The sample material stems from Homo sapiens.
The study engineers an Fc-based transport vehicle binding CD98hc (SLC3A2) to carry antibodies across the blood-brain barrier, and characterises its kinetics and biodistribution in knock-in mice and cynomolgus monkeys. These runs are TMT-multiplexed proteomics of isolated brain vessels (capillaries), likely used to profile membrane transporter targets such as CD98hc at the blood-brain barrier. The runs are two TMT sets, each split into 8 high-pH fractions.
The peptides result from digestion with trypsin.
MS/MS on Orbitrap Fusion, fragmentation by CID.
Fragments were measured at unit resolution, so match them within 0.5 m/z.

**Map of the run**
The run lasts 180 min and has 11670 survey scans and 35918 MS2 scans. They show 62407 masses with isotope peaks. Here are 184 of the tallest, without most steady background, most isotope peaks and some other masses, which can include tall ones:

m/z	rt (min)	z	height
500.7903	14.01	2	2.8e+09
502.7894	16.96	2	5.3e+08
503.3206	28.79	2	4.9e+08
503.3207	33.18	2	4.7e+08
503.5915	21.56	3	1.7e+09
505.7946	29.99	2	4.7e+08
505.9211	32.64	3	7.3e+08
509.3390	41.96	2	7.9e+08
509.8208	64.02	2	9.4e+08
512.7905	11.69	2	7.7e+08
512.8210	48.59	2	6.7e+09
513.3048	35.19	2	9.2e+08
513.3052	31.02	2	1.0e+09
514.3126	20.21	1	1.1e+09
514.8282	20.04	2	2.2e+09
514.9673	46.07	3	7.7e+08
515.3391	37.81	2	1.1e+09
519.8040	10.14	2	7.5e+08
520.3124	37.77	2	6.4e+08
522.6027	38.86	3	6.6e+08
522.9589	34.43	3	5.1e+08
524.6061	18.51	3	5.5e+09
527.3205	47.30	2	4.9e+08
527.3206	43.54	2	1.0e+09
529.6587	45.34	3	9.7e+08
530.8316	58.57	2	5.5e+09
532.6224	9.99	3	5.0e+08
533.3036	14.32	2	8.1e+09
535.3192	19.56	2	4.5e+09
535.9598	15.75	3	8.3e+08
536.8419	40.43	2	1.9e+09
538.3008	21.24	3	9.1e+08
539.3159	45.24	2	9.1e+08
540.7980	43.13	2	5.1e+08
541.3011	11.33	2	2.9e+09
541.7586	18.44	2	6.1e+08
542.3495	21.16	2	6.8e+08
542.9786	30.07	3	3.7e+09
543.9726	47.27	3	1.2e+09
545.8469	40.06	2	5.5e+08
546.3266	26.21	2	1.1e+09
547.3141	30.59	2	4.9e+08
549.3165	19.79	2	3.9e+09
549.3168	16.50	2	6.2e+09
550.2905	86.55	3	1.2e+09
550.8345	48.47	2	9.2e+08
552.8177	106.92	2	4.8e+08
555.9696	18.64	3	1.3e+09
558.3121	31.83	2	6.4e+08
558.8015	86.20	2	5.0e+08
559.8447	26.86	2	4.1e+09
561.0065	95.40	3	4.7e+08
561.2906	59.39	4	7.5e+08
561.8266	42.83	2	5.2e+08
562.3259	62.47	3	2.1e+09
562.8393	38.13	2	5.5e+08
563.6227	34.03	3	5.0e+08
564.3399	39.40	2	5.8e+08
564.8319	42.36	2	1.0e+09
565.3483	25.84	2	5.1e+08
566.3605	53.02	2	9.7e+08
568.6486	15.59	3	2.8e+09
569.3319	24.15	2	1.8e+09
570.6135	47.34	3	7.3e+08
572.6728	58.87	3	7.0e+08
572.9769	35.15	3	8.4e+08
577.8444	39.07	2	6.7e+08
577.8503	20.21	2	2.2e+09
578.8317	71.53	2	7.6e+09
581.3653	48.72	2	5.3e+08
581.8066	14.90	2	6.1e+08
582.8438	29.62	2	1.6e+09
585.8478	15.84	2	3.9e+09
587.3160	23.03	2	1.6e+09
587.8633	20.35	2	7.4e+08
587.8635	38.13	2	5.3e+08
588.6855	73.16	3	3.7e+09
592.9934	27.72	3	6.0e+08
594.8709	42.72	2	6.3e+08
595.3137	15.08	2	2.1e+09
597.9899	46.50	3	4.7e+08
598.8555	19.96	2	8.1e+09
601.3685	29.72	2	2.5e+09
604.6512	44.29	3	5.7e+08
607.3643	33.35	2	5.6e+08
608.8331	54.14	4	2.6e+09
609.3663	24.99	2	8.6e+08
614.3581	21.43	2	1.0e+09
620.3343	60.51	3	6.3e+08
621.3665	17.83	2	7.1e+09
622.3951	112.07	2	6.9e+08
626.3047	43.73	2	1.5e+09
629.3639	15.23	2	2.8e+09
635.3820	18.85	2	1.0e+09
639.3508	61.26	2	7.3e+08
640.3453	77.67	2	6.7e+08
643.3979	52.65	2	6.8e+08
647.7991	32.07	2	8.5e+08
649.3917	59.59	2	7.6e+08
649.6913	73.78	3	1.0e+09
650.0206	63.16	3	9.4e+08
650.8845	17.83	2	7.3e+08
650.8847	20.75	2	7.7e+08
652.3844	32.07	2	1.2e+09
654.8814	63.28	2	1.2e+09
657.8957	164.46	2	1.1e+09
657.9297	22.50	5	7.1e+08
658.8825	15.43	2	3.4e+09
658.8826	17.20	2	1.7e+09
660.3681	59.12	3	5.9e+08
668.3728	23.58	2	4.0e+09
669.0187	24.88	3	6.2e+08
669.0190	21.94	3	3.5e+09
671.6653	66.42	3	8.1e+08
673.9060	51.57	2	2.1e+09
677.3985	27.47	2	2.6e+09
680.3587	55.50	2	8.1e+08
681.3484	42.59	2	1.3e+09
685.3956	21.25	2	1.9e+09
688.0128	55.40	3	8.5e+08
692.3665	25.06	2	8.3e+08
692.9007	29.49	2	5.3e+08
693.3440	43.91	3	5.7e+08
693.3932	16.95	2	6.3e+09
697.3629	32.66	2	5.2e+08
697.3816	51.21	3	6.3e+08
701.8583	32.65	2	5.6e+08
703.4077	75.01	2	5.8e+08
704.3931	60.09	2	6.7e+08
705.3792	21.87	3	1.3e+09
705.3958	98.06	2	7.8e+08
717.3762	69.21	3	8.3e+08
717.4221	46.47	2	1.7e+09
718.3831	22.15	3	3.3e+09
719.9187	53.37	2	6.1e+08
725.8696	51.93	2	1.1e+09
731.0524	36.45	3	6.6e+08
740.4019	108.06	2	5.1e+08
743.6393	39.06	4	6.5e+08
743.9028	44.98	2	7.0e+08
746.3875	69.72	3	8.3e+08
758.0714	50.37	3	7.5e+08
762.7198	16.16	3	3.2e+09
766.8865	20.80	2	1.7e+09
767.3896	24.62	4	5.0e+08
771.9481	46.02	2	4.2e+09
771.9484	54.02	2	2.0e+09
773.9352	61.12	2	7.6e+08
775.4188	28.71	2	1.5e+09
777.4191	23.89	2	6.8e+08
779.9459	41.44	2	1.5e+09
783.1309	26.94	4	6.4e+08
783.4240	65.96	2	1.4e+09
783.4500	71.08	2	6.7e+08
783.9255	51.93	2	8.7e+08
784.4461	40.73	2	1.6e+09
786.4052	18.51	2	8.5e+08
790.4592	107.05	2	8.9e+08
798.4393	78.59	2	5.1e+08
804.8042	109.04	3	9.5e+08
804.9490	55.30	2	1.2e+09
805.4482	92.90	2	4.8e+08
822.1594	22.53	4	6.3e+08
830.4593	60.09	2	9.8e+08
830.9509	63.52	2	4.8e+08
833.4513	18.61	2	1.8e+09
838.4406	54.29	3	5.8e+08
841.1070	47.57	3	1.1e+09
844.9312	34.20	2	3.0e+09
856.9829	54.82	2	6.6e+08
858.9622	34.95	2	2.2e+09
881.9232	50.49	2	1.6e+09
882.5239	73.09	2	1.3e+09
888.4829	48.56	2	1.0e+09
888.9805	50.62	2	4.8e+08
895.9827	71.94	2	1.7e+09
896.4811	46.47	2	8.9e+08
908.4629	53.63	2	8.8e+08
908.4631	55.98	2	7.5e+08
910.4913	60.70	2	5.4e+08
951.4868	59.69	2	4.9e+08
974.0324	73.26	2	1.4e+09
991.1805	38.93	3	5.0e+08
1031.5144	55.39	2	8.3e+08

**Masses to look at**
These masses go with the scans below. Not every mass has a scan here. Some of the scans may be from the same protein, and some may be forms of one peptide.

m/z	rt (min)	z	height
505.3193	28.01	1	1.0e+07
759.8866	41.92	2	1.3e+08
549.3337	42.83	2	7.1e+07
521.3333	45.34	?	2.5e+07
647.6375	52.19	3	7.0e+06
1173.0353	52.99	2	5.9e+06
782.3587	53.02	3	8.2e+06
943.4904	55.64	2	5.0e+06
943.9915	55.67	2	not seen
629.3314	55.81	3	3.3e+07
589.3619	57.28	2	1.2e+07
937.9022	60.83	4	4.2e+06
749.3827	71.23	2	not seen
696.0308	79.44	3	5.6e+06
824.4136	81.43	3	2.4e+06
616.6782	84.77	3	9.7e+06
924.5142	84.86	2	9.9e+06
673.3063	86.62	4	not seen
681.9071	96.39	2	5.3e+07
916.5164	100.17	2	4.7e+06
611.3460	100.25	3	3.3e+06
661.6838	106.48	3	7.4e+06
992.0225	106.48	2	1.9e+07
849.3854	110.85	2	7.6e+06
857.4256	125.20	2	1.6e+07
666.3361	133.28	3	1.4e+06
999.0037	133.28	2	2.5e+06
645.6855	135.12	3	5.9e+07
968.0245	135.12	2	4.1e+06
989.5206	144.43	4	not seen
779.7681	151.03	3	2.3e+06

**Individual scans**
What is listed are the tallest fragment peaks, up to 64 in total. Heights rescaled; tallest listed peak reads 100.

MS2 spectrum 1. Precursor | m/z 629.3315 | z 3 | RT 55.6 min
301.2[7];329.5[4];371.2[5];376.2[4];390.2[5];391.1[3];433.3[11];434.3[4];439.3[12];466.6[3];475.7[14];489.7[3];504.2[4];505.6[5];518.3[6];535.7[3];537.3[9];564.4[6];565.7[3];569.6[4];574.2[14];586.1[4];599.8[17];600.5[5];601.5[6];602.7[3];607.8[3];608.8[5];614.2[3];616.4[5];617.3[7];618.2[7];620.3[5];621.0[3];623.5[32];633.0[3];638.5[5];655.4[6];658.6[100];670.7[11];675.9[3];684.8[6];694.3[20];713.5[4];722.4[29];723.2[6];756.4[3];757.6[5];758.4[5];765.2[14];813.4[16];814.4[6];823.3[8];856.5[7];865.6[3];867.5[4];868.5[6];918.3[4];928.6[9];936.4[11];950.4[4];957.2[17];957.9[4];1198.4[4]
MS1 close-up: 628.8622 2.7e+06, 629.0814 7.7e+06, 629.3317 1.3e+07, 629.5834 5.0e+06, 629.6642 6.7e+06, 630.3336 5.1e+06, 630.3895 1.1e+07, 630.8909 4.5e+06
Putative peptide: [+229.1629]-EESFTIHGTHFPVR (0.99)
Source protein: Laminin subunit alpha-2 (LAMA2, P24043)
Assignments: y3 (371.2); y8^2 (475.7); y4 (518.3); b7^2 (537.3); y10-17^2 or y10-18^2 (574.2); b9^2 (616.4); prec-18^3 (623.5); y5 (655.4); b10^2 (684.8); a4 (694.3); b4 (722.4); y6 (756.4); y7 (813.4); y7 iso1 (814.4); b5 (823.3); b13^2 (856.5); b6 (936.4); y8 (950.4)

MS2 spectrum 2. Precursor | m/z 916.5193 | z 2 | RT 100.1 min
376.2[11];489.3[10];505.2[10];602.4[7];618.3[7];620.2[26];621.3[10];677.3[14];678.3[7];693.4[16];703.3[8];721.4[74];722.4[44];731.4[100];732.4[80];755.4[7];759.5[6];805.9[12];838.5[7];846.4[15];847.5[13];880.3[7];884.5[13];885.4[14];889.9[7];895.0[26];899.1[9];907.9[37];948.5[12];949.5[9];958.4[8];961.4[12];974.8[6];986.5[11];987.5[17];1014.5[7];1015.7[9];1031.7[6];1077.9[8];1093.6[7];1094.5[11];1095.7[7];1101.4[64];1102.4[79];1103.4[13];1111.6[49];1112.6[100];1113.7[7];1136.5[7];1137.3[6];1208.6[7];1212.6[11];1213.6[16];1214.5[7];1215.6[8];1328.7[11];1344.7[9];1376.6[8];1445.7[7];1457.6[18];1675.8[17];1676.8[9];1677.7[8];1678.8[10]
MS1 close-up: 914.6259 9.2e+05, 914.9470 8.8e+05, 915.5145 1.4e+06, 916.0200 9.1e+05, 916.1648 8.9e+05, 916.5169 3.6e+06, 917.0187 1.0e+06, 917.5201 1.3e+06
Putative peptide: [+229.1629]-GTTMTPPADLIEK[+229.1629] (0.99)
Source protein: Laminin subunit alpha-2 (LAMA2, P24043)
Assignments: y1 (376.2); b3 (489.3); y2 (505.2); b4-18 (602.4); y3 (618.3); b4 (620.2); b4 iso1 (621.3); a5 (693.4); b5-18 (703.3); b5 (721.4); b5 iso1 (722.4); y4 (731.4); y5 (846.4); b8 (986.5); y7 (1014.5); y8-18 (1093.6); y8-17 (1094.5); y8-17 iso1 (1095.7); b9 (1101.4); y8 (1111.6); y9 (1212.6); b10 (1214.5)

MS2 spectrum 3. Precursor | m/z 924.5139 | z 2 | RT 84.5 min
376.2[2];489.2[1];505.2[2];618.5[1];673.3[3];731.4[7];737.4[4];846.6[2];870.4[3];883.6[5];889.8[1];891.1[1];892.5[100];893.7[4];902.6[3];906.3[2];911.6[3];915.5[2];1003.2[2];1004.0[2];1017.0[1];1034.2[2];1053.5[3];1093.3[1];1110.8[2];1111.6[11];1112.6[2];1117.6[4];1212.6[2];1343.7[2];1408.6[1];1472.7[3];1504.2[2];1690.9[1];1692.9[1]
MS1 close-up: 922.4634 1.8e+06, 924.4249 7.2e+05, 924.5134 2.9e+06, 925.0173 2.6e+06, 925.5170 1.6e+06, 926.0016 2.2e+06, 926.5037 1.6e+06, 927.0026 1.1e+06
Against scan 2, this peptide measures about 15.99 Da heavier. Recurring here: that scan's b3, y1, y2, y4 and y8. Moved by the same mass: that scan's b5 to 737.4, b9 to 1117.6.
Putative peptide: [+229.1629]-GTTM[+15.9949]TPPADLIEK[+229.1629] (0.99)
Source protein: Laminin subunit alpha-2 (LAMA2, P24043)
Assignments: y1 (376.2); b3 (489.2); y2 (505.2); y4 (731.4); b5 (737.4); prec-18^2 (915.5); y8 (1111.6); y8 iso1 (1112.6); b9 (1117.6); b11 (1343.7); b12 (1472.7)

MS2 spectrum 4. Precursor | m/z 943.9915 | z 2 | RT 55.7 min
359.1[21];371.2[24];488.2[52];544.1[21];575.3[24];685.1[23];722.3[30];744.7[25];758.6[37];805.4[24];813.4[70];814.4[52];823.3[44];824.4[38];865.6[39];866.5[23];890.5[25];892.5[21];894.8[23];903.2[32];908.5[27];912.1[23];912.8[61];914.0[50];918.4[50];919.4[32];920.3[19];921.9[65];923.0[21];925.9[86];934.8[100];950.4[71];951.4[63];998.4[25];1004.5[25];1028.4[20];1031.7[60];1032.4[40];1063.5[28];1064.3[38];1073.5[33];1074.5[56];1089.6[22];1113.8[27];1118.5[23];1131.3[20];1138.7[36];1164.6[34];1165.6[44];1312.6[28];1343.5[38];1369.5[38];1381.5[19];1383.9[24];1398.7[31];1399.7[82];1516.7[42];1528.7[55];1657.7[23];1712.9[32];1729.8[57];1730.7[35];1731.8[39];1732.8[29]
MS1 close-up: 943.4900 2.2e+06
Putative peptide: [+229.1629]-EESFTIHGTHFPVR at M+1 (0.99)
Source protein: Laminin subunit alpha-2 (LAMA2, P24043)
Assignments: b1 (359.1); y3 (371.2); b2 (488.2); b3 (575.3); b10^2 (685.1); b4 (722.3); b5-18 (805.4); y7 (813.4); b5 (823.3); a6 (908.5); b6-18 (918.4); b6-18 iso1 (919.4); prec-18^2 (934.8); y8 (950.4); y9 (1063.5); b7 (1073.5); y10 (1164.6); y12-17 (1381.5); y12 (1398.7)

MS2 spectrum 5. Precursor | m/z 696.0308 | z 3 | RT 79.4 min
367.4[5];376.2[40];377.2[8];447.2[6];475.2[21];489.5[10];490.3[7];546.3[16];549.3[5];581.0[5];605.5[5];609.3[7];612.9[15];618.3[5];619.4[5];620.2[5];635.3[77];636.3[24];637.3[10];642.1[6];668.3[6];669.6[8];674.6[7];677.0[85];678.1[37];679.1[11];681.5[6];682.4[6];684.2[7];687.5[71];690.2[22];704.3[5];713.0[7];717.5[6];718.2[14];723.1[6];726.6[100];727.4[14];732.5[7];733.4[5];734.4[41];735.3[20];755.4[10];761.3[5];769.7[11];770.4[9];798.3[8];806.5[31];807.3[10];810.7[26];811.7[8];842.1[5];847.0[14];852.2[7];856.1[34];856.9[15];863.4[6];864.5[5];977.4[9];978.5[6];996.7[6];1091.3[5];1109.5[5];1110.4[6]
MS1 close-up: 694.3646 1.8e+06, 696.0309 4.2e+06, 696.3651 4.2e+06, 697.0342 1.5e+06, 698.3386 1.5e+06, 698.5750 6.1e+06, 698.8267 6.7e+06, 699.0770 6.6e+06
Putative peptide: [+229.1629]-HC[+57.0215]DPIGSLNEVC[+57.0215]VK[+229.1629] (0.99)
Source protein: Laminin subunit alpha-2 (LAMA2, P24043)
Assignments: y1 (376.2); y1 iso1 (377.2); y2 (475.2); y6^2 or b7-18^2 (489.5); y3 (635.3); y3 iso1 (636.3); b3 (642.1); y10^2 (674.6); b10^2 (677.0); prec-18^3 (690.2); y11^2 (723.1); b11^2 (726.6); y4 (734.4); y4 iso1 (735.3); b12^2 (806.5); b13-18^2 (847.0); b13^2 (856.1); y5 (863.4); y6 (977.4); b8 (1109.5)

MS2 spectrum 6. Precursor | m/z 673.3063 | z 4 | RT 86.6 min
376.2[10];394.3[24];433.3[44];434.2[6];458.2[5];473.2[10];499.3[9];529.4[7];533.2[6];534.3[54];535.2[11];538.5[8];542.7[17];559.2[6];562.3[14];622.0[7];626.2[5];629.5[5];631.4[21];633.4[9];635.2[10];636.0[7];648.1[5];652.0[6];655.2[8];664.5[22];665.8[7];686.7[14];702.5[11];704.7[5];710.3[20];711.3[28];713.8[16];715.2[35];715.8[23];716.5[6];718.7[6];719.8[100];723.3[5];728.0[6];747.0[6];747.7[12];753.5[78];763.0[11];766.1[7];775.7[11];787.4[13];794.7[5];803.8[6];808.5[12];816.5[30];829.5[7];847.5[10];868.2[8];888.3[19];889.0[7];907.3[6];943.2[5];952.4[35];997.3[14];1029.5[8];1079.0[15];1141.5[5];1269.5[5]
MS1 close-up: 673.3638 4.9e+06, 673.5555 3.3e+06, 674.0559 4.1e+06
Putative peptide: [+229.1629]-SFDC[+57.0215]EESGQC[+57.0215]WC[+57.0215]QPGVTGK[+229.1629] (0.99)
Source protein: Laminin subunit alpha-2 (LAMA2, P24043)
Assignments: y1 (376.2); y6^2 (394.3); y2 (433.3); y2 iso1 (434.2); y7^2 (458.2); b6^2 (499.3); y3 (534.3); y3 iso1 (535.2); y8^2 (538.5); b7^2 (542.7); b9-18^2 (626.2); y9^2 (631.4); y4 (633.4); b9^2 (635.2); y10-18^2 (702.5); y10^2 or a4 (711.3); b10^2 (715.2); y11^2 (775.7); y6 (787.4); y12^2 (803.8); b11^2 (808.5); y13^2 (847.5); b5 (868.2); b12^2 (888.3); b13^2 (952.4); b6 (997.3); b15^2 (1029.5); b16^2 (1079.0); b8 (1141.5); b9 (1269.5)

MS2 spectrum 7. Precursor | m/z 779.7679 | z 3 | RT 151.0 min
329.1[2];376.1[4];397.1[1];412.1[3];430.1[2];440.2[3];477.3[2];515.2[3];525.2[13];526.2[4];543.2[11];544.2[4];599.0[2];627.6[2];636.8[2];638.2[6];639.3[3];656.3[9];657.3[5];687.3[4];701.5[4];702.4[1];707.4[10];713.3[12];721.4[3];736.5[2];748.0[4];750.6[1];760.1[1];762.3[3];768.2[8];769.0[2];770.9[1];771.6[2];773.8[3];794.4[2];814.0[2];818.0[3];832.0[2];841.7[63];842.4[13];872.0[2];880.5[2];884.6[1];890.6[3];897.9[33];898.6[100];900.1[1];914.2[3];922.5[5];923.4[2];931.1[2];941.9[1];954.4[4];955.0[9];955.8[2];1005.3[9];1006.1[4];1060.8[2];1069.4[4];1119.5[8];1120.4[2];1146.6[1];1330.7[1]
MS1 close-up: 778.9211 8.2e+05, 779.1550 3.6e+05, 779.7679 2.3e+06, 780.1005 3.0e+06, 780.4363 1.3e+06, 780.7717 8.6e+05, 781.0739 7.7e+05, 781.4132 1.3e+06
Putative peptide: AEQTILPLVDEALQHTTTK[+229.1629] (0.99)
Source protein: Laminin subunit alpha-2 (LAMA2, P24043)
Assignments: b3 (329.1); y1 (376.1); b4-18 (412.1); b4 (430.1); a5 (515.2); b5-18 (525.2); b5 (543.2); b5 iso1 (544.2); b6-18 (638.2); b6 (656.3); b6 iso1 (657.3); y17-17^3 or y17-18^3 (707.4); y17^3 (713.3); y11^2 (736.5); prec-18^3 (773.8); y13^2 (841.7); b16^2 (880.5); y14^2 (897.9); b17^2 (931.1); y15^2 (955.0); y16^2 (1005.3)

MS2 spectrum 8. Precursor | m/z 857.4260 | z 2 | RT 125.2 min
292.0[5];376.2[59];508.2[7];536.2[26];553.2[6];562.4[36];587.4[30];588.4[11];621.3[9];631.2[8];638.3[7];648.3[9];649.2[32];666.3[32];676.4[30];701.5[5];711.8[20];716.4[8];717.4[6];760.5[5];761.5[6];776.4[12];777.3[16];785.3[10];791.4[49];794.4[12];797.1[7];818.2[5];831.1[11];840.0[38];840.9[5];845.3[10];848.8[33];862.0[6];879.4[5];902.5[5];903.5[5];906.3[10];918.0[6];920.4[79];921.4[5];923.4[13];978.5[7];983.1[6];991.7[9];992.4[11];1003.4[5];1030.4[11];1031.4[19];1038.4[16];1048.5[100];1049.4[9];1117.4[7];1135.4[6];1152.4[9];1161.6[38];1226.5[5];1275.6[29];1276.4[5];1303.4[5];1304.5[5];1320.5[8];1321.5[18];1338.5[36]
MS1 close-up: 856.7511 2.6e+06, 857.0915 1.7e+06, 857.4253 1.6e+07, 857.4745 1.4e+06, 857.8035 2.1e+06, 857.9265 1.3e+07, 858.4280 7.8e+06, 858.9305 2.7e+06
Putative peptide: SGFFNLQEDNWK[+229.1629] (0.99)
Source protein: Laminin subunit alpha-2 (LAMA2, P24043)
Assignments: b3 (292.0); y1 (376.2); b5-17 (536.2); b5 (553.2); y2 (562.4); b6-18 (648.3); b6-17 (649.2); b6 (666.3); y3 (676.4); y9^2 (711.8); b7-18 or y10-18^2 (776.4); b7-17 (777.3); y10^2 (785.3); y4 (791.4); b7 (794.4); prec-18^2 (848.8); y5-18 (902.5); b8-17 (906.3); y5 (920.4); y5 iso1 (921.4); b8 (923.4); y6-18 (1030.4); y6-17 (1031.4); b9 (1038.4); y6 (1048.5); y6 iso1 (1049.4); b10-17 (1135.4); b10 (1152.4); y7 (1161.6); y8 (1275.6); y8 iso1 (1276.4); b11-18 (1320.5); b11-17 (1321.5); b11 (1338.5)

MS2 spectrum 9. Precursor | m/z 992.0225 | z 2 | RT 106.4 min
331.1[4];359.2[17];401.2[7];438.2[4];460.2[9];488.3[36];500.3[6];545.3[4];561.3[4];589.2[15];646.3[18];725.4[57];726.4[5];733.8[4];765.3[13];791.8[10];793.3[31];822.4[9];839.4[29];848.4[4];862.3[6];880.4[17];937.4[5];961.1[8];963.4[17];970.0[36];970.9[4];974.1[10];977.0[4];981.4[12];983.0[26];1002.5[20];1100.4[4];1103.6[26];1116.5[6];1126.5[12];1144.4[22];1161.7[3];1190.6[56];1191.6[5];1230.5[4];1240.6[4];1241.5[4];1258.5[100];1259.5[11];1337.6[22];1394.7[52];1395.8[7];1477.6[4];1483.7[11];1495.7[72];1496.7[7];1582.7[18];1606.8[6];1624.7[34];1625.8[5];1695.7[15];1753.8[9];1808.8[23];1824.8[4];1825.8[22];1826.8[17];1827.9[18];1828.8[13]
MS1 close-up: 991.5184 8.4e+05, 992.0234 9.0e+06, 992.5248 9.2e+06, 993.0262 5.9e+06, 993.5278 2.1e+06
Putative peptide: [+229.1629]-EETGFSTYNPQVIIR (0.99)
Source protein: Laminin subunit alpha-2 (LAMA2, P24043)
Assignments: a1 (331.1); b1 (359.2); y3 (401.2); a2 (460.2); b2 (488.3); y4 (500.3); a3 (561.3); b3 (589.2); b4 (646.3); y6 (725.4); y6 iso1 (726.4); a5 (765.3); b5 (793.3); y7-17 (822.4); y7 (839.4); b6-18 (862.3); b6 (880.4); b7-18 (963.4); b7 (981.4); prec-18^2 (983.0); y8 (1002.5); y9 (1103.6); a8 (1116.5); b8-18 (1126.5); b8 (1144.4); y10 (1190.6); y10 iso1 (1191.6); a9 (1230.5); b9-18 (1240.6); b9 (1258.5); b9 iso1 (1259.5); y11 (1337.6); y12 (1394.7); y12 iso1 (1395.8); y13-18 (1477.6); b11 (1483.7); y13 (1495.7); y13 iso1 (1496.7); b12 (1582.7); y14-18 (1606.8); y14 (1624.7); y14 iso1 (1625.8); b13 (1695.7); b14 (1808.8)

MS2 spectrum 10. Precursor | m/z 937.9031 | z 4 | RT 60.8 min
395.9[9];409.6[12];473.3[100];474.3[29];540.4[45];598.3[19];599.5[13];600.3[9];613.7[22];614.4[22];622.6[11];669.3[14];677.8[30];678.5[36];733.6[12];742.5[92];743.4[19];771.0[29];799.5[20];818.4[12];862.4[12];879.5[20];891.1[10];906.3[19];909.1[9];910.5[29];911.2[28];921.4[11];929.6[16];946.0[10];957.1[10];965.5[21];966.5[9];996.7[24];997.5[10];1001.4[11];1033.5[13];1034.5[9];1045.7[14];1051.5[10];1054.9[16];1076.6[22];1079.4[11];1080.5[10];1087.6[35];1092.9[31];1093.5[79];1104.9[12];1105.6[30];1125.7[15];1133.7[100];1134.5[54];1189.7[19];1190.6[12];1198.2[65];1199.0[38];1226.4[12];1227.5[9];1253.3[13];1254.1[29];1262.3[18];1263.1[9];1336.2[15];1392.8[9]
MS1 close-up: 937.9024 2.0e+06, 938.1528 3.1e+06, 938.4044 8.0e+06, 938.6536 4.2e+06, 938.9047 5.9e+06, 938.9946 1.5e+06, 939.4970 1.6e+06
Putative peptide: [+229.1629]-C[+57.0215]AHGYFNFQEGGC[+57.0215]TAC[+57.0215]EC[+57.0215]SHLGNNC[+57.0215]DPK[+229.1629] (0.99)
Source protein: Laminin subunit alpha-2 (LAMA2, P24043)
Assignments: b5^2 (409.6); y2 (473.3); y2 iso1 (474.3); b7^2 (540.4); b3 (598.3); b8^2 (613.7); b9^2 (677.8); b10^2 (742.5); b11^2 (771.0); b5 (818.4); y5 (862.4); b13^2 (879.5); b21^3 (906.3); y13^2 (910.5); y14^2 (946.0); b6 or b15^2 (965.5); y15^2 (996.7); b24^3 (1001.4); y7 (1033.5); y7 iso1 (1034.5); b16^2 (1045.7); a7 or y25^3 (1051.5); y16^2 (1076.6); b7 (1079.4); b26^3 (1092.9); y17^2 (1104.9); y18^2 (1133.7); y19^2 (1198.2); b8 (1226.4); b8 iso1 (1227.5); y20^2 (1262.3); y22^2 (1392.8)

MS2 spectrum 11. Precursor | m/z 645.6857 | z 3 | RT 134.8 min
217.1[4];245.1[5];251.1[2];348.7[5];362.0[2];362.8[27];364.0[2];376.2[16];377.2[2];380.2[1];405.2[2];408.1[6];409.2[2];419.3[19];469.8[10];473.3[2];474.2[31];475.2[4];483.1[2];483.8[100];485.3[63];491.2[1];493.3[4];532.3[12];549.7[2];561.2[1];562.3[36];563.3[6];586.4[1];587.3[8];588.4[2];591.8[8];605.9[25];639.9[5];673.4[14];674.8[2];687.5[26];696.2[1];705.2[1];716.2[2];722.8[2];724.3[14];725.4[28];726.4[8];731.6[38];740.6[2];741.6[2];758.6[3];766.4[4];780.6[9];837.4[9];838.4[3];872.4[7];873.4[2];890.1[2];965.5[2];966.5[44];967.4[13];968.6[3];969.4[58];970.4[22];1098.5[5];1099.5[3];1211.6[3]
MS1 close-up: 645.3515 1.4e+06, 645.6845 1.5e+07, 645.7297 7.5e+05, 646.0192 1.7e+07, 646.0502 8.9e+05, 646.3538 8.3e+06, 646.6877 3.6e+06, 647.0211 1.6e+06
Putative peptide: [+229.1629]-EDLHLEPFYWK[+229.1629] (0.99)
Source protein: Laminin subunit alpha-2 (LAMA2, P24043)
Assignments: b4^2 (362.8); y1 (376.2); y1 iso1 (377.2); b5^2 (419.3); b2 (474.2); b2 iso1 (475.2); b6^2 (483.8); y5^2 (485.3); b7^2 (532.3); y2 (562.3); y2 iso1 (563.3); b3 (587.3); b3 iso1 (588.4); b8^2 (605.9); y8^2 (674.8); b9^2 (687.5); b4 (724.3); y3 (725.4); y3 iso1 (726.4); y9^2 (731.6); b10^2 (780.6); b5 (837.4); b5 iso1 (838.4); y4 (872.4); y4 iso1 (873.4); b6 (966.5); b6 iso1 (967.4); y5 (969.4); y5 iso1 (970.4); y6 (1098.5); y6 iso1 (1099.5); y7 (1211.6)

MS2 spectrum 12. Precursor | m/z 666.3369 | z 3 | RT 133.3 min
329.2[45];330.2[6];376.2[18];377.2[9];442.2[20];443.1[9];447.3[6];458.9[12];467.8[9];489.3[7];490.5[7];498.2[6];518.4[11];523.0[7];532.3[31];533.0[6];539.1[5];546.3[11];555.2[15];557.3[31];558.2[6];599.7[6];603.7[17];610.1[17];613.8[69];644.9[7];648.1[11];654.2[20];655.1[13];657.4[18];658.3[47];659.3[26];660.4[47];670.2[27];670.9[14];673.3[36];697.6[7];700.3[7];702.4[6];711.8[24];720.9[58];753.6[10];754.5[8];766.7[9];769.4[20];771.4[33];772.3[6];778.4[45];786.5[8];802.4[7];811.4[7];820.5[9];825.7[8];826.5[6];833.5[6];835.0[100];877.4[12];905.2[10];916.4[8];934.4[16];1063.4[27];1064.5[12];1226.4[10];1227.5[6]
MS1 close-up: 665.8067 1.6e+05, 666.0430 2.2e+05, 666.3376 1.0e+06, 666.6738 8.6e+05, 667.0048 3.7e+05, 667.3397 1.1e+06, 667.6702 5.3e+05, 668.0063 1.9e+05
Putative peptide: [+229.1629]-IQDM[+15.9949]SGWYLTDLPGR (0.99)
Source protein: Laminin subunit alpha-2 (LAMA2, P24043)
Assignments: y3 (329.2); y4 (442.2); y8-18^2 (458.9); y8^2 (467.8); b7^2 (532.3); y5 (557.3); y5 iso1 (558.2); b8^2 (613.8); y6 (658.3); y6 iso1 (659.3); prec-18^3 (660.4); b9^2 (670.2); b10-18^2 (711.8); b10^2 (720.9); b11-18^2 (769.4); y7 (771.4); y7 iso1 (772.3); b11^2 (778.4); b5-18 (802.4); b12^2 (835.0); b6 (877.4); y8-18 (916.4); y8 (934.4); b7 (1063.4); b7 iso1 (1064.5); b8 (1226.4); b8 iso1 (1227.5)

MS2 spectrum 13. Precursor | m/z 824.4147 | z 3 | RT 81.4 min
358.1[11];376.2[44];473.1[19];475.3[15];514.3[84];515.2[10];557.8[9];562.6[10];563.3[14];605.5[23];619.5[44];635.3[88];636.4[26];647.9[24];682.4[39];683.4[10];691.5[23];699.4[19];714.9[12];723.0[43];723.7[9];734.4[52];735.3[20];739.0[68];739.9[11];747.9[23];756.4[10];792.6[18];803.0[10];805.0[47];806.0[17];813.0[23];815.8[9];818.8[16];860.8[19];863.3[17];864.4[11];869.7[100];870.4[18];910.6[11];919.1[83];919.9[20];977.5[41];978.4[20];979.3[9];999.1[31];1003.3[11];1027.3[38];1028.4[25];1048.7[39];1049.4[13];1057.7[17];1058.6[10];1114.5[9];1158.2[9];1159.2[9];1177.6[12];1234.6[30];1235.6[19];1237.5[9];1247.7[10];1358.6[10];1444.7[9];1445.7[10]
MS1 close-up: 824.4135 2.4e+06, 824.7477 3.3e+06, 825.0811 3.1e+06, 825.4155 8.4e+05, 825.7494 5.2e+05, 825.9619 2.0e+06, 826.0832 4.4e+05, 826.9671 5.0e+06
Relative to scan 5, this peptide measures about 385.15 Da heavier. Recurring here: that scan's y1, y2, y3, y4, y6 and y11^2. Moved by the same mass, divided by the ion's charge: scan 5's b3 to 1027.3 (b6 here), b10^2 to 869.7 (b13^2 here), b11^2 to 919.1 (b14^2 here), b12^2 to 999.1 (b15^2 here), b13^2 to 1048.7 (b16^2 here).
Putative peptide: [+229.1629]-QPC[+57.0215]HC[+57.0215]DPIGSLNEVC[+57.0215]VK[+229.1629] (0.99)
Source protein: Laminin subunit alpha-2 (LAMA2, P24043)
Assignments: b1 (358.1); y1 (376.2); y2 (475.3); b6^2 (514.3); b7^2 (562.6); b8^2 (619.5); y3 (635.3); y3 iso1 (636.4); b9^2 (647.9); b10-18^2 (682.4); b10^2 (691.5); y11^2 (723.0); y4 (734.4); b11-18^2 (739.0); b11^2 (747.9); b12^2 (805.0); b13^2 (869.7); b14^2 (919.1); y6 (977.5); y6 iso1 (978.4); b15^2 (999.1); b6 (1027.3); b6 iso1 (1028.4); b16^2 (1048.7); y16^2 (1057.7); y8 (1177.6); y9 (1234.6); y9 iso1 (1235.6); b8 (1237.5); y11 (1444.7); y11 iso1 (1445.7)

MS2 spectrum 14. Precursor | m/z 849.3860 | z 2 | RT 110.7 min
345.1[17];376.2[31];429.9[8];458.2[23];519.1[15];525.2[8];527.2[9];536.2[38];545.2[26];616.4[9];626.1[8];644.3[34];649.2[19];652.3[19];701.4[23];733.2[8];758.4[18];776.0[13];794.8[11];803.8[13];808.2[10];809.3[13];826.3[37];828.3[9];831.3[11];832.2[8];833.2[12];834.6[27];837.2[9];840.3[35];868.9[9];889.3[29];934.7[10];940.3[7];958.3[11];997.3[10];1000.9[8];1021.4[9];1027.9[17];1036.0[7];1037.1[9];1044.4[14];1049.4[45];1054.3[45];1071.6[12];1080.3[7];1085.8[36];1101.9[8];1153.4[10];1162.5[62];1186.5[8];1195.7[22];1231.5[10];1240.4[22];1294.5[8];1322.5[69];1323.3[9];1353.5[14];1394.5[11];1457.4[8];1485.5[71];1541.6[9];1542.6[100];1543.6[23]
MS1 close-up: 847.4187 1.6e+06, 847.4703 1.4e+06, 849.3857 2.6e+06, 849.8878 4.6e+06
Putative peptide: [+229.1629]-DISVGGMC[+57.0215]IC[+57.0215]YGH (0.99)
Source protein: Laminin subunit alpha-2 (LAMA2, P24043) (or a close relative)
Assignments: b1 (345.1); y3 (376.2); b2 (458.2); b3-18 (527.2); y4 (536.2); b3 (545.2); a4 (616.4); b4 (644.3); y5 (649.2); b5 (701.4); b6 (758.4); y6 (809.3); prec-18^2 (840.3); b7 (889.3); y7 (940.3); y8 (997.3); a8 (1021.4); b8 (1049.4); y9 (1054.3); y10 (1153.4); b9 (1162.5); y11 (1240.4); a10 (1294.5); b10 (1322.5); b10 iso1 (1323.3); y12 (1353.5); b11 (1485.5); b12 (1542.6); b12 iso1 (1543.6)

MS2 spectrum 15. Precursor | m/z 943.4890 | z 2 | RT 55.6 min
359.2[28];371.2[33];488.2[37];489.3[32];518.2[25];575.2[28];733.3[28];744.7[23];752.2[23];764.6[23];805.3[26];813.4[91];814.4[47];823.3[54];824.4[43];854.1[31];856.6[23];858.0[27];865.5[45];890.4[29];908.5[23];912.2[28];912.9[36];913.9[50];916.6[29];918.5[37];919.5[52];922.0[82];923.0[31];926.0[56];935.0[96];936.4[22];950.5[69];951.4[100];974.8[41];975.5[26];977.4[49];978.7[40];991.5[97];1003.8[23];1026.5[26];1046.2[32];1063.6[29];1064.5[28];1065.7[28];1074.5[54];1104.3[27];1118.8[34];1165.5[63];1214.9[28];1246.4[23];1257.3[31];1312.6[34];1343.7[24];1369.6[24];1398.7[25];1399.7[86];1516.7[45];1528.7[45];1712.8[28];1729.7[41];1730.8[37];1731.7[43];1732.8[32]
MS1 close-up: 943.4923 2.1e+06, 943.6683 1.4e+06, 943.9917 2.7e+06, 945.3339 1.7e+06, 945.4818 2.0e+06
Same neutral mass as scan 1, in a different charge state and at about the same time. The peaks in common include that scan's b5, b6, b13^2, y3, y4, y7 and y8.
Putative peptide: [+229.1629]-EESFTIHGTHFPVR (0.99)
Source protein: Laminin subunit alpha-2 (LAMA2, P24043)
Assignments: b1 (359.2); y3 (371.2); b2 (488.2); y4 (518.2); b3 (575.2); y13^2 (764.6); b5-18 (805.3); y7 (813.4); y7 iso1 (814.4); b5 (823.3); b13^2 (856.6); a6 (908.5); b6-18 (918.5); b6 (936.4); y8 (950.5); y9 (1063.6); y12 (1398.7)

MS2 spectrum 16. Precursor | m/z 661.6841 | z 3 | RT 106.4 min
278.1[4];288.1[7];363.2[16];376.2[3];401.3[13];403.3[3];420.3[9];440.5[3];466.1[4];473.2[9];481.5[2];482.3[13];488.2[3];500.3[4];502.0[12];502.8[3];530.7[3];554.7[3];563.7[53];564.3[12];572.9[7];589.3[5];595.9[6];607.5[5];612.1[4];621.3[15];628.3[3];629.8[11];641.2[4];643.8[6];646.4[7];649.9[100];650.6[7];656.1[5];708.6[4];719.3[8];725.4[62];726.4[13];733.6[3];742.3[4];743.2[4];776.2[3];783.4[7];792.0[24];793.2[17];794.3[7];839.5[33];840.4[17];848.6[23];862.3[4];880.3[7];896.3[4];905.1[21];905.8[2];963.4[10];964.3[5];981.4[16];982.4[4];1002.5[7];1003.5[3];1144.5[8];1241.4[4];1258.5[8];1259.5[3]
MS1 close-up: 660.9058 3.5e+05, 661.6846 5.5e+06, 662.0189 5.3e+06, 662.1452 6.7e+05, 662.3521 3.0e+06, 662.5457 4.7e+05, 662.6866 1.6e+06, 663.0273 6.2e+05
Same neutral mass as scan 9, in a different charge state and at about the same time. Recurring here: scan 9's b7, b8, b9, y3, y4, y6, y7 and y8.
Putative peptide: [+229.1629]-EETGFSTYNPQVIIR (0.99)
Source protein: Laminin subunit alpha-2 (LAMA2, P24043)
Assignments: y2 (288.1); y6^2 (363.2); y3 (401.3); y7^2 (420.3); y4-18 or b7-18^2 (482.3); b2 (488.2); y4 (500.3); y8^2 (502.0); b8-18^2 (563.7); b8^2 (572.9); b3 (589.3); y10^2 (595.9); b9^2 (629.8); b4 (646.4); y6 (725.4); y6 iso1 (726.4); b11^2 (742.3); b12^2 (792.0); y7 (839.5); y7 iso1 (840.4); b13^2 (848.6); b6 (880.3); b14^2 (905.1); b7-18 (963.4); b7-18 iso1 (964.3); b7 (981.4); b7 iso1 (982.4); y8 (1002.5); y8 iso1 (1003.5); b8 (1144.5); b9 (1258.5); b9 iso1 (1259.5)

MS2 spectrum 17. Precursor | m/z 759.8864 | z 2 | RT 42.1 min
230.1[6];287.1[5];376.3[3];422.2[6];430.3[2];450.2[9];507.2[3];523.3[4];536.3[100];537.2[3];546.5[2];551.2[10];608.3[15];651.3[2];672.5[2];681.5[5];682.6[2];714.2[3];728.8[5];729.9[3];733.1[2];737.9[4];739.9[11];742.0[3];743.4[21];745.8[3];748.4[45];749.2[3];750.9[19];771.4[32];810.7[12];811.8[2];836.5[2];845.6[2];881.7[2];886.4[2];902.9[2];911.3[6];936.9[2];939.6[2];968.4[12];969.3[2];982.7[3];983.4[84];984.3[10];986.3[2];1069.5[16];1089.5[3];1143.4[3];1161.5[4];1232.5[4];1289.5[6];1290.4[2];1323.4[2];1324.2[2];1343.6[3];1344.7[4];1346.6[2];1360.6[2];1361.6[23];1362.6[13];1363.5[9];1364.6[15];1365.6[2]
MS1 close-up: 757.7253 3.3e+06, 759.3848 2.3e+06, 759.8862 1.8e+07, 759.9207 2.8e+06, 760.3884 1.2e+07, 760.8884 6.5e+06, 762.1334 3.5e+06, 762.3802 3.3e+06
Putative peptide: [+229.1629]-GYTGYPDC[+57.0215]K[+229.1629] (0.99)
Source protein: Laminin subunit alpha-2 (LAMA2, P24043)
Assignments: b1 (287.1); y1 (376.3); a2 (422.2); b2 (450.2); a3 (523.3); y2 (536.3); y2 iso1 (537.2); b3 (551.2); b4 (608.3); y3 (651.3); a5 (743.4); y4 (748.4); prec-18^2 (750.9); b5 (771.4); y5 (911.3); y6 (968.4); y6 iso1 (969.3); b7 (983.4); b7 iso1 (984.3); y7 (1069.5); b8 (1143.4); y8 (1232.5)

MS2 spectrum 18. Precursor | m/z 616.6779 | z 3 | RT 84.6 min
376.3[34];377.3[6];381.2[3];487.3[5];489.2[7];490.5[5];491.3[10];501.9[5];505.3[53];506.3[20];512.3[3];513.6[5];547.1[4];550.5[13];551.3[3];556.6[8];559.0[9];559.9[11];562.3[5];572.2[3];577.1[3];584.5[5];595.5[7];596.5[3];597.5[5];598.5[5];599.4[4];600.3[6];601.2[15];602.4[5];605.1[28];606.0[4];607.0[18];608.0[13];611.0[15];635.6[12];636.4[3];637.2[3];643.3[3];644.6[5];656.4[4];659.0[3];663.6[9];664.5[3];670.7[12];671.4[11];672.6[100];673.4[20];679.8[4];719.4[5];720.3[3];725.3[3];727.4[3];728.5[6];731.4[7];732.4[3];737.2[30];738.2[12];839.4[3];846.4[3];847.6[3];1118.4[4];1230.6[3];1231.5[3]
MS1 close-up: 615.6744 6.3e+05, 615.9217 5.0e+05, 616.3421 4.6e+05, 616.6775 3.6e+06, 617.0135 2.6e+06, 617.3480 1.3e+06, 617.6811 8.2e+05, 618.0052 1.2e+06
Same neutral mass as scan 3, in a different charge state and at about the same time. The peaks in common include scan 3's b3, b5, y1, y2 and y4.
Putative peptide: [+229.1629]-GTTM[+15.9949]TPPADLIEK[+229.1629] (0.99)
Source protein: Laminin subunit alpha-2 (LAMA2, P24043)
Assignments: y1 (376.3); y1 iso1 (377.3); y2-18 (487.3); b3 (489.2); y2 (505.3); y2 iso1 (506.3); b9^2 (559.0); y3-18 (600.3); y3-17 (601.2); y3-17 iso1 (602.4); y9^2 or b10-18^2 (607.0); prec-18^3 (611.0); b11-18^2 (663.6); y10-18^2 (671.4); b11^2 (672.6); y4 (731.4); y4 iso1 (732.4); b5 (737.2); b5 iso1 (738.2); y5 (846.4); b10 (1230.6); b10 iso1 (1231.5)

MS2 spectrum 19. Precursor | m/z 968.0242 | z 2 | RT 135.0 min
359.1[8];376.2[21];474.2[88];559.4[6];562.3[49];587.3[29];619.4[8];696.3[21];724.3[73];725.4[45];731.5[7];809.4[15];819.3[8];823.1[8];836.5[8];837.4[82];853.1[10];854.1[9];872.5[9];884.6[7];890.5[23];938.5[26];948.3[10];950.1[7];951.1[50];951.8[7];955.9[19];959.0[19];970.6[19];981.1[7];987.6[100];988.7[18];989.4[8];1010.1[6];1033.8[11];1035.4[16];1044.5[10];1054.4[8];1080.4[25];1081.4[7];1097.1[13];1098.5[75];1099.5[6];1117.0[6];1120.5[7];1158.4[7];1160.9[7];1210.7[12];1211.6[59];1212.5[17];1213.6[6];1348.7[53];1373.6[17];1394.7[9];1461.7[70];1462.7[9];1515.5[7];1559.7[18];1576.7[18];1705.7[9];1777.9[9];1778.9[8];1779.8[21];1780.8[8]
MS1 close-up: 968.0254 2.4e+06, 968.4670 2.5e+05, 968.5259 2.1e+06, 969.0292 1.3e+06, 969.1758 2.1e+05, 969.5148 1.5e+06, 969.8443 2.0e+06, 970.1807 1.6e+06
The same neutral mass as scan 11, in a different charge state and at about the same time. Shared peaks include that scan's b4, b5, y1, y2, y4, y6, y7 and y9^2.
Putative peptide: [+229.1629]-EDLHLEPFYWK[+229.1629] (0.99)
Source protein: Laminin subunit alpha-2 (LAMA2, P24043)
Assignments: y1 (376.2); b2 (474.2); a3 (559.4); y2 (562.3); b3 (587.3); a4 (696.3); b4 (724.3); y9^2 (731.5); a5 (809.4); b5-18 (819.3); b5 (837.4); y4 (872.5); a6 (938.5); prec-18^2 (959.0); y6-18 (1080.4); y6 (1098.5); y6 iso1 (1099.5); b8 (1210.7); y7 (1211.6); y7 iso1 (1212.5); y8 (1348.7); b9 (1373.6); y9 (1461.7); y9 iso1 (1462.7); b10 (1559.7); y10 (1576.7)

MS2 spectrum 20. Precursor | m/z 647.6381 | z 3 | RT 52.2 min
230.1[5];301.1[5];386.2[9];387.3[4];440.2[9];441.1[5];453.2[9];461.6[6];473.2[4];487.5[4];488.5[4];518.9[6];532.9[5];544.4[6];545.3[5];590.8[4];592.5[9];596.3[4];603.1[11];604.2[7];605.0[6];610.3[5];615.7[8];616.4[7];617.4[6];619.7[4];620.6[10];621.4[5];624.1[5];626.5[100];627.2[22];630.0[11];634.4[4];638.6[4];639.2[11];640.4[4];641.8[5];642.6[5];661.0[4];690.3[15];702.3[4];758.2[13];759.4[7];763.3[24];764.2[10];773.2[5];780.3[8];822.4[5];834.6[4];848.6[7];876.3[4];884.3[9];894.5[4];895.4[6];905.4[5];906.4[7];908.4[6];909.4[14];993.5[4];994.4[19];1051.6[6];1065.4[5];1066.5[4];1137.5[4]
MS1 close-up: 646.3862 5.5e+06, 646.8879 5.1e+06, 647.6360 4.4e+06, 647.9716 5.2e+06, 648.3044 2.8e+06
Putative peptide: [+229.1629]-DISVGGM[+15.9949]C[+57.0215]IC[+57.0215]YGHAR (0.99)
Source protein: Laminin subunit alpha-2 (LAMA2, P24043)
Assignments: y4 (440.2); b7^2 (453.2); y9^2 (592.5); y5 (603.1); y10^2 (620.6); b4-18 (626.5); b6 (758.2); b6 iso1 (759.4); y6 (763.3); y6 iso1 (764.2); y7 (876.3); b14^2 (884.3); b7 (905.4); b8 (1065.4); b8 iso1 (1066.5)

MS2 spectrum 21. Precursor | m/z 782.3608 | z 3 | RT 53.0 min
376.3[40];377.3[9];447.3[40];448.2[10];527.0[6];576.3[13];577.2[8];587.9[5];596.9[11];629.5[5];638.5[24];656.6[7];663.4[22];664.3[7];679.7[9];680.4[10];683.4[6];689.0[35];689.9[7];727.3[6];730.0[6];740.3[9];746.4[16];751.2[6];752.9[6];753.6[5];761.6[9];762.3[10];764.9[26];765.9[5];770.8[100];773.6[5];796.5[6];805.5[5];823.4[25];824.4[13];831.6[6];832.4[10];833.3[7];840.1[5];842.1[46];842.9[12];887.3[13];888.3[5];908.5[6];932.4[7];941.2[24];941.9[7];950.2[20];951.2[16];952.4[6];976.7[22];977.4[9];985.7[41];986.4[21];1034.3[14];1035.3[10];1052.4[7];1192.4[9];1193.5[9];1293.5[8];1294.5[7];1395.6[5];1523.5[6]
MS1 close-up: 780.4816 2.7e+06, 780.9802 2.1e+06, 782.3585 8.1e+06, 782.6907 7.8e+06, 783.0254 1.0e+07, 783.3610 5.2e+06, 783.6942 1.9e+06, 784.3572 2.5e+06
Putative peptide: [+229.1629]-SSC[+57.0215]YC[+57.0215]FGTTTQC[+57.0215]SEAK[+229.1629] (0.99)
Source protein: Laminin subunit alpha-2 (LAMA2, P24043)
Assignments: y1 (376.3); y1 iso1 (377.3); y2 (447.3); y2 iso1 (448.2); y7^2 (527.0); y3 (576.3); b8-18^2 (587.9); b8^2 (596.9); b9-18^2 (638.5); y10^2 (656.6); y4 (663.4); y4 iso1 (664.3); b10-18^2 (689.0); b4 (727.3); y11^2 (730.0); b11-18^2 (752.9); b11^2 (762.3); y5-18 (805.5); y5 (823.4); y5 iso1 (824.4); b12^2 (842.1); b5 (887.3); b5 iso1 (888.3); b14^2 (950.2); b15^2 (985.7); b6 (1034.3); b6 iso1 (1035.3); y7 (1052.4); b8 (1192.4); b9 (1293.5)

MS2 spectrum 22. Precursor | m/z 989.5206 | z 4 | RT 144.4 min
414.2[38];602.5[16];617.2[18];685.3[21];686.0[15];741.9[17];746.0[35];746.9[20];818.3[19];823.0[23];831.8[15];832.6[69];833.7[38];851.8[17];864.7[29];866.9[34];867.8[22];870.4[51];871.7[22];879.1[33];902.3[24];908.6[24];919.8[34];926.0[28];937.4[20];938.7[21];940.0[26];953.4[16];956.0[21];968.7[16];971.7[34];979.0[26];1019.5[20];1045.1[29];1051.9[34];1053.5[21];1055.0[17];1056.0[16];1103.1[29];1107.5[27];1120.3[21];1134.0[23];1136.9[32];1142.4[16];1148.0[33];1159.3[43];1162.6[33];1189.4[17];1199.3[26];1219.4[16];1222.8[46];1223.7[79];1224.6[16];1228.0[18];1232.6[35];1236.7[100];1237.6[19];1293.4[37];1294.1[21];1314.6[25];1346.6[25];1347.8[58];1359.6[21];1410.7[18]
Putative peptide: [+229.1629]-IHPLENGEIHISLINGRPSADDPSPELLEFTSAR at M+1 (0.70); or [+229.1629]-IHPLENGEIHISLIN[+0.9840]GRPSADDPSPELLEFTSAR (0.15); or another sequence or form (0.15)
A deamidated peptide is hard to tell from a heavier isotope of the unmodified one.
Source protein: Laminin subunit alpha-2 (LAMA2, P24043)
Assignments (first sequence): b9^2 (617.2); b10^2 (685.3); b11^2 (741.9); b22^3 (870.4); y21^2 (1136.9); y32^3 (1159.3); y10 (1162.6); b9 (1232.6); y23^2 (1236.7); y24^2 (1293.4); y12 (1346.6)

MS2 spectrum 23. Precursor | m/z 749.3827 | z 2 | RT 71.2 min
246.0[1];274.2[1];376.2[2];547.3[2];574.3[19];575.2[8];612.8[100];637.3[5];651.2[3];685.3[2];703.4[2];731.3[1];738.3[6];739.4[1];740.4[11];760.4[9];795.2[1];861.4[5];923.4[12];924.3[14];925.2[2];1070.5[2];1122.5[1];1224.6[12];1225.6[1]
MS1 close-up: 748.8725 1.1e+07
Putative peptide: C[+57.0215]LPGFYGEPTK[+229.1629] (0.99)
Source protein: Laminin subunit alpha-2 (LAMA2, P24043)
Assignments: y1 (376.2); a5 (547.3); y3 (574.3); b5 (575.2); y9^2 (612.8); y4-18 (685.3); y4 (703.4); b6 (738.3); b6 iso1 (739.4); prec-18^2 (740.4); y5 (760.4); b7 (795.2); y6 (923.4); b8 (924.3); b8 iso1 (925.2); b10 (1122.5); y9 (1224.6); y9 iso1 (1225.6)

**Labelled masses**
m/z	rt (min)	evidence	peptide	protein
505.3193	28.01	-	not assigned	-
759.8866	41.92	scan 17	[+229.1629]-GYTGYPDC[+57.0215]K[+229.1629]	LAMA2
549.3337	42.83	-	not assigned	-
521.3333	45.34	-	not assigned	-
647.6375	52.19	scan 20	[+229.1629]-DISVGGM[+15.9949]C[+57.0215]IC[+57.0215]YGHAR	LAMA2
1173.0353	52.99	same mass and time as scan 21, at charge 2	[+229.1629]-SSC[+57.0215]YC[+57.0215]FGTTTQC[+57.0215]SEAK[+229.1629]	LAMA2
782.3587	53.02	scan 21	[+229.1629]-SSC[+57.0215]YC[+57.0215]FGTTTQC[+57.0215]SEAK[+229.1629]	LAMA2
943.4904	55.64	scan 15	[+229.1629]-EESFTIHGTHFPVR	LAMA2
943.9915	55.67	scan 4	[+229.1629]-EESFTIHGTHFPVR at M+1	LAMA2
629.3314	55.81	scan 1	[+229.1629]-EESFTIHGTHFPVR	LAMA2
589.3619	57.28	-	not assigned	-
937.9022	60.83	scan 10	[+229.1629]-C[+57.0215]AHGYFNFQEGGC[+57.0215]TAC[+57.0215]EC[+57.0215]SHLGNNC[+57.0215]DPK[+229.1629]	LAMA2
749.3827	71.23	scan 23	C[+57.0215]LPGFYGEPTK[+229.1629]	LAMA2
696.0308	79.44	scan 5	[+229.1629]-HC[+57.0215]DPIGSLNEVC[+57.0215]VK[+229.1629]	LAMA2
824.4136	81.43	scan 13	[+229.1629]-QPC[+57.0215]HC[+57.0215]DPIGSLNEVC[+57.0215]VK[+229.1629]	LAMA2
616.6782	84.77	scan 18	[+229.1629]-GTTM[+15.9949]TPPADLIEK[+229.1629]	LAMA2
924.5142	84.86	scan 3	[+229.1629]-GTTM[+15.9949]TPPADLIEK[+229.1629]	LAMA2
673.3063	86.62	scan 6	[+229.1629]-SFDC[+57.0215]EESGQC[+57.0215]WC[+57.0215]QPGVTGK[+229.1629]	LAMA2
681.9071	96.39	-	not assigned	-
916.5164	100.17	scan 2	[+229.1629]-GTTMTPPADLIEK[+229.1629]	LAMA2
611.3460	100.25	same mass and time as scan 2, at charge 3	[+229.1629]-GTTMTPPADLIEK[+229.1629]	LAMA2
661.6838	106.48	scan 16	[+229.1629]-EETGFSTYNPQVIIR	LAMA2
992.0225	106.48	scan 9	[+229.1629]-EETGFSTYNPQVIIR	LAMA2
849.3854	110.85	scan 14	[+229.1629]-DISVGGMC[+57.0215]IC[+57.0215]YGH	LAMA2 (or a close relative)
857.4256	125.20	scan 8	SGFFNLQEDNWK[+229.1629]	LAMA2
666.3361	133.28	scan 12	[+229.1629]-IQDM[+15.9949]SGWYLTDLPGR	LAMA2
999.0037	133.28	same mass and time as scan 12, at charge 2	[+229.1629]-IQDM[+15.9949]SGWYLTDLPGR	LAMA2
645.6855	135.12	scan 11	[+229.1629]-EDLHLEPFYWK[+229.1629]	LAMA2
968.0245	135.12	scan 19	[+229.1629]-EDLHLEPFYWK[+229.1629]	LAMA2
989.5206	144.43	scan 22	[+229.1629]-IHPLENGEIHISLINGRPSADDPSPELLEFTSAR at M+1 (uncertain)	LAMA2
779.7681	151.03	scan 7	AEQTILPLVDEALQHTTTK[+229.1629]	LAMA2

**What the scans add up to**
- Scans 1, 2, 3, 4, 5, 6, 7, 8, 9, 10, 11, 12, 13, 14, 15, 16, 17, 18, 19, 20, 21, 22 and 23: 17 peptides of Laminin subunit alpha-2 (LAMA2, P24043). These scans cover residues 206-239, 280-294, 412-428, 459-467, 502-513, 537-551, 657-670, 788-798, 976-994, 999-1026, 1164-1179, 1190-1208, 1226-1236, 1263-1277 and 1367-1379 of its 3122 residues. 1 of the peptides could also come from a close relative.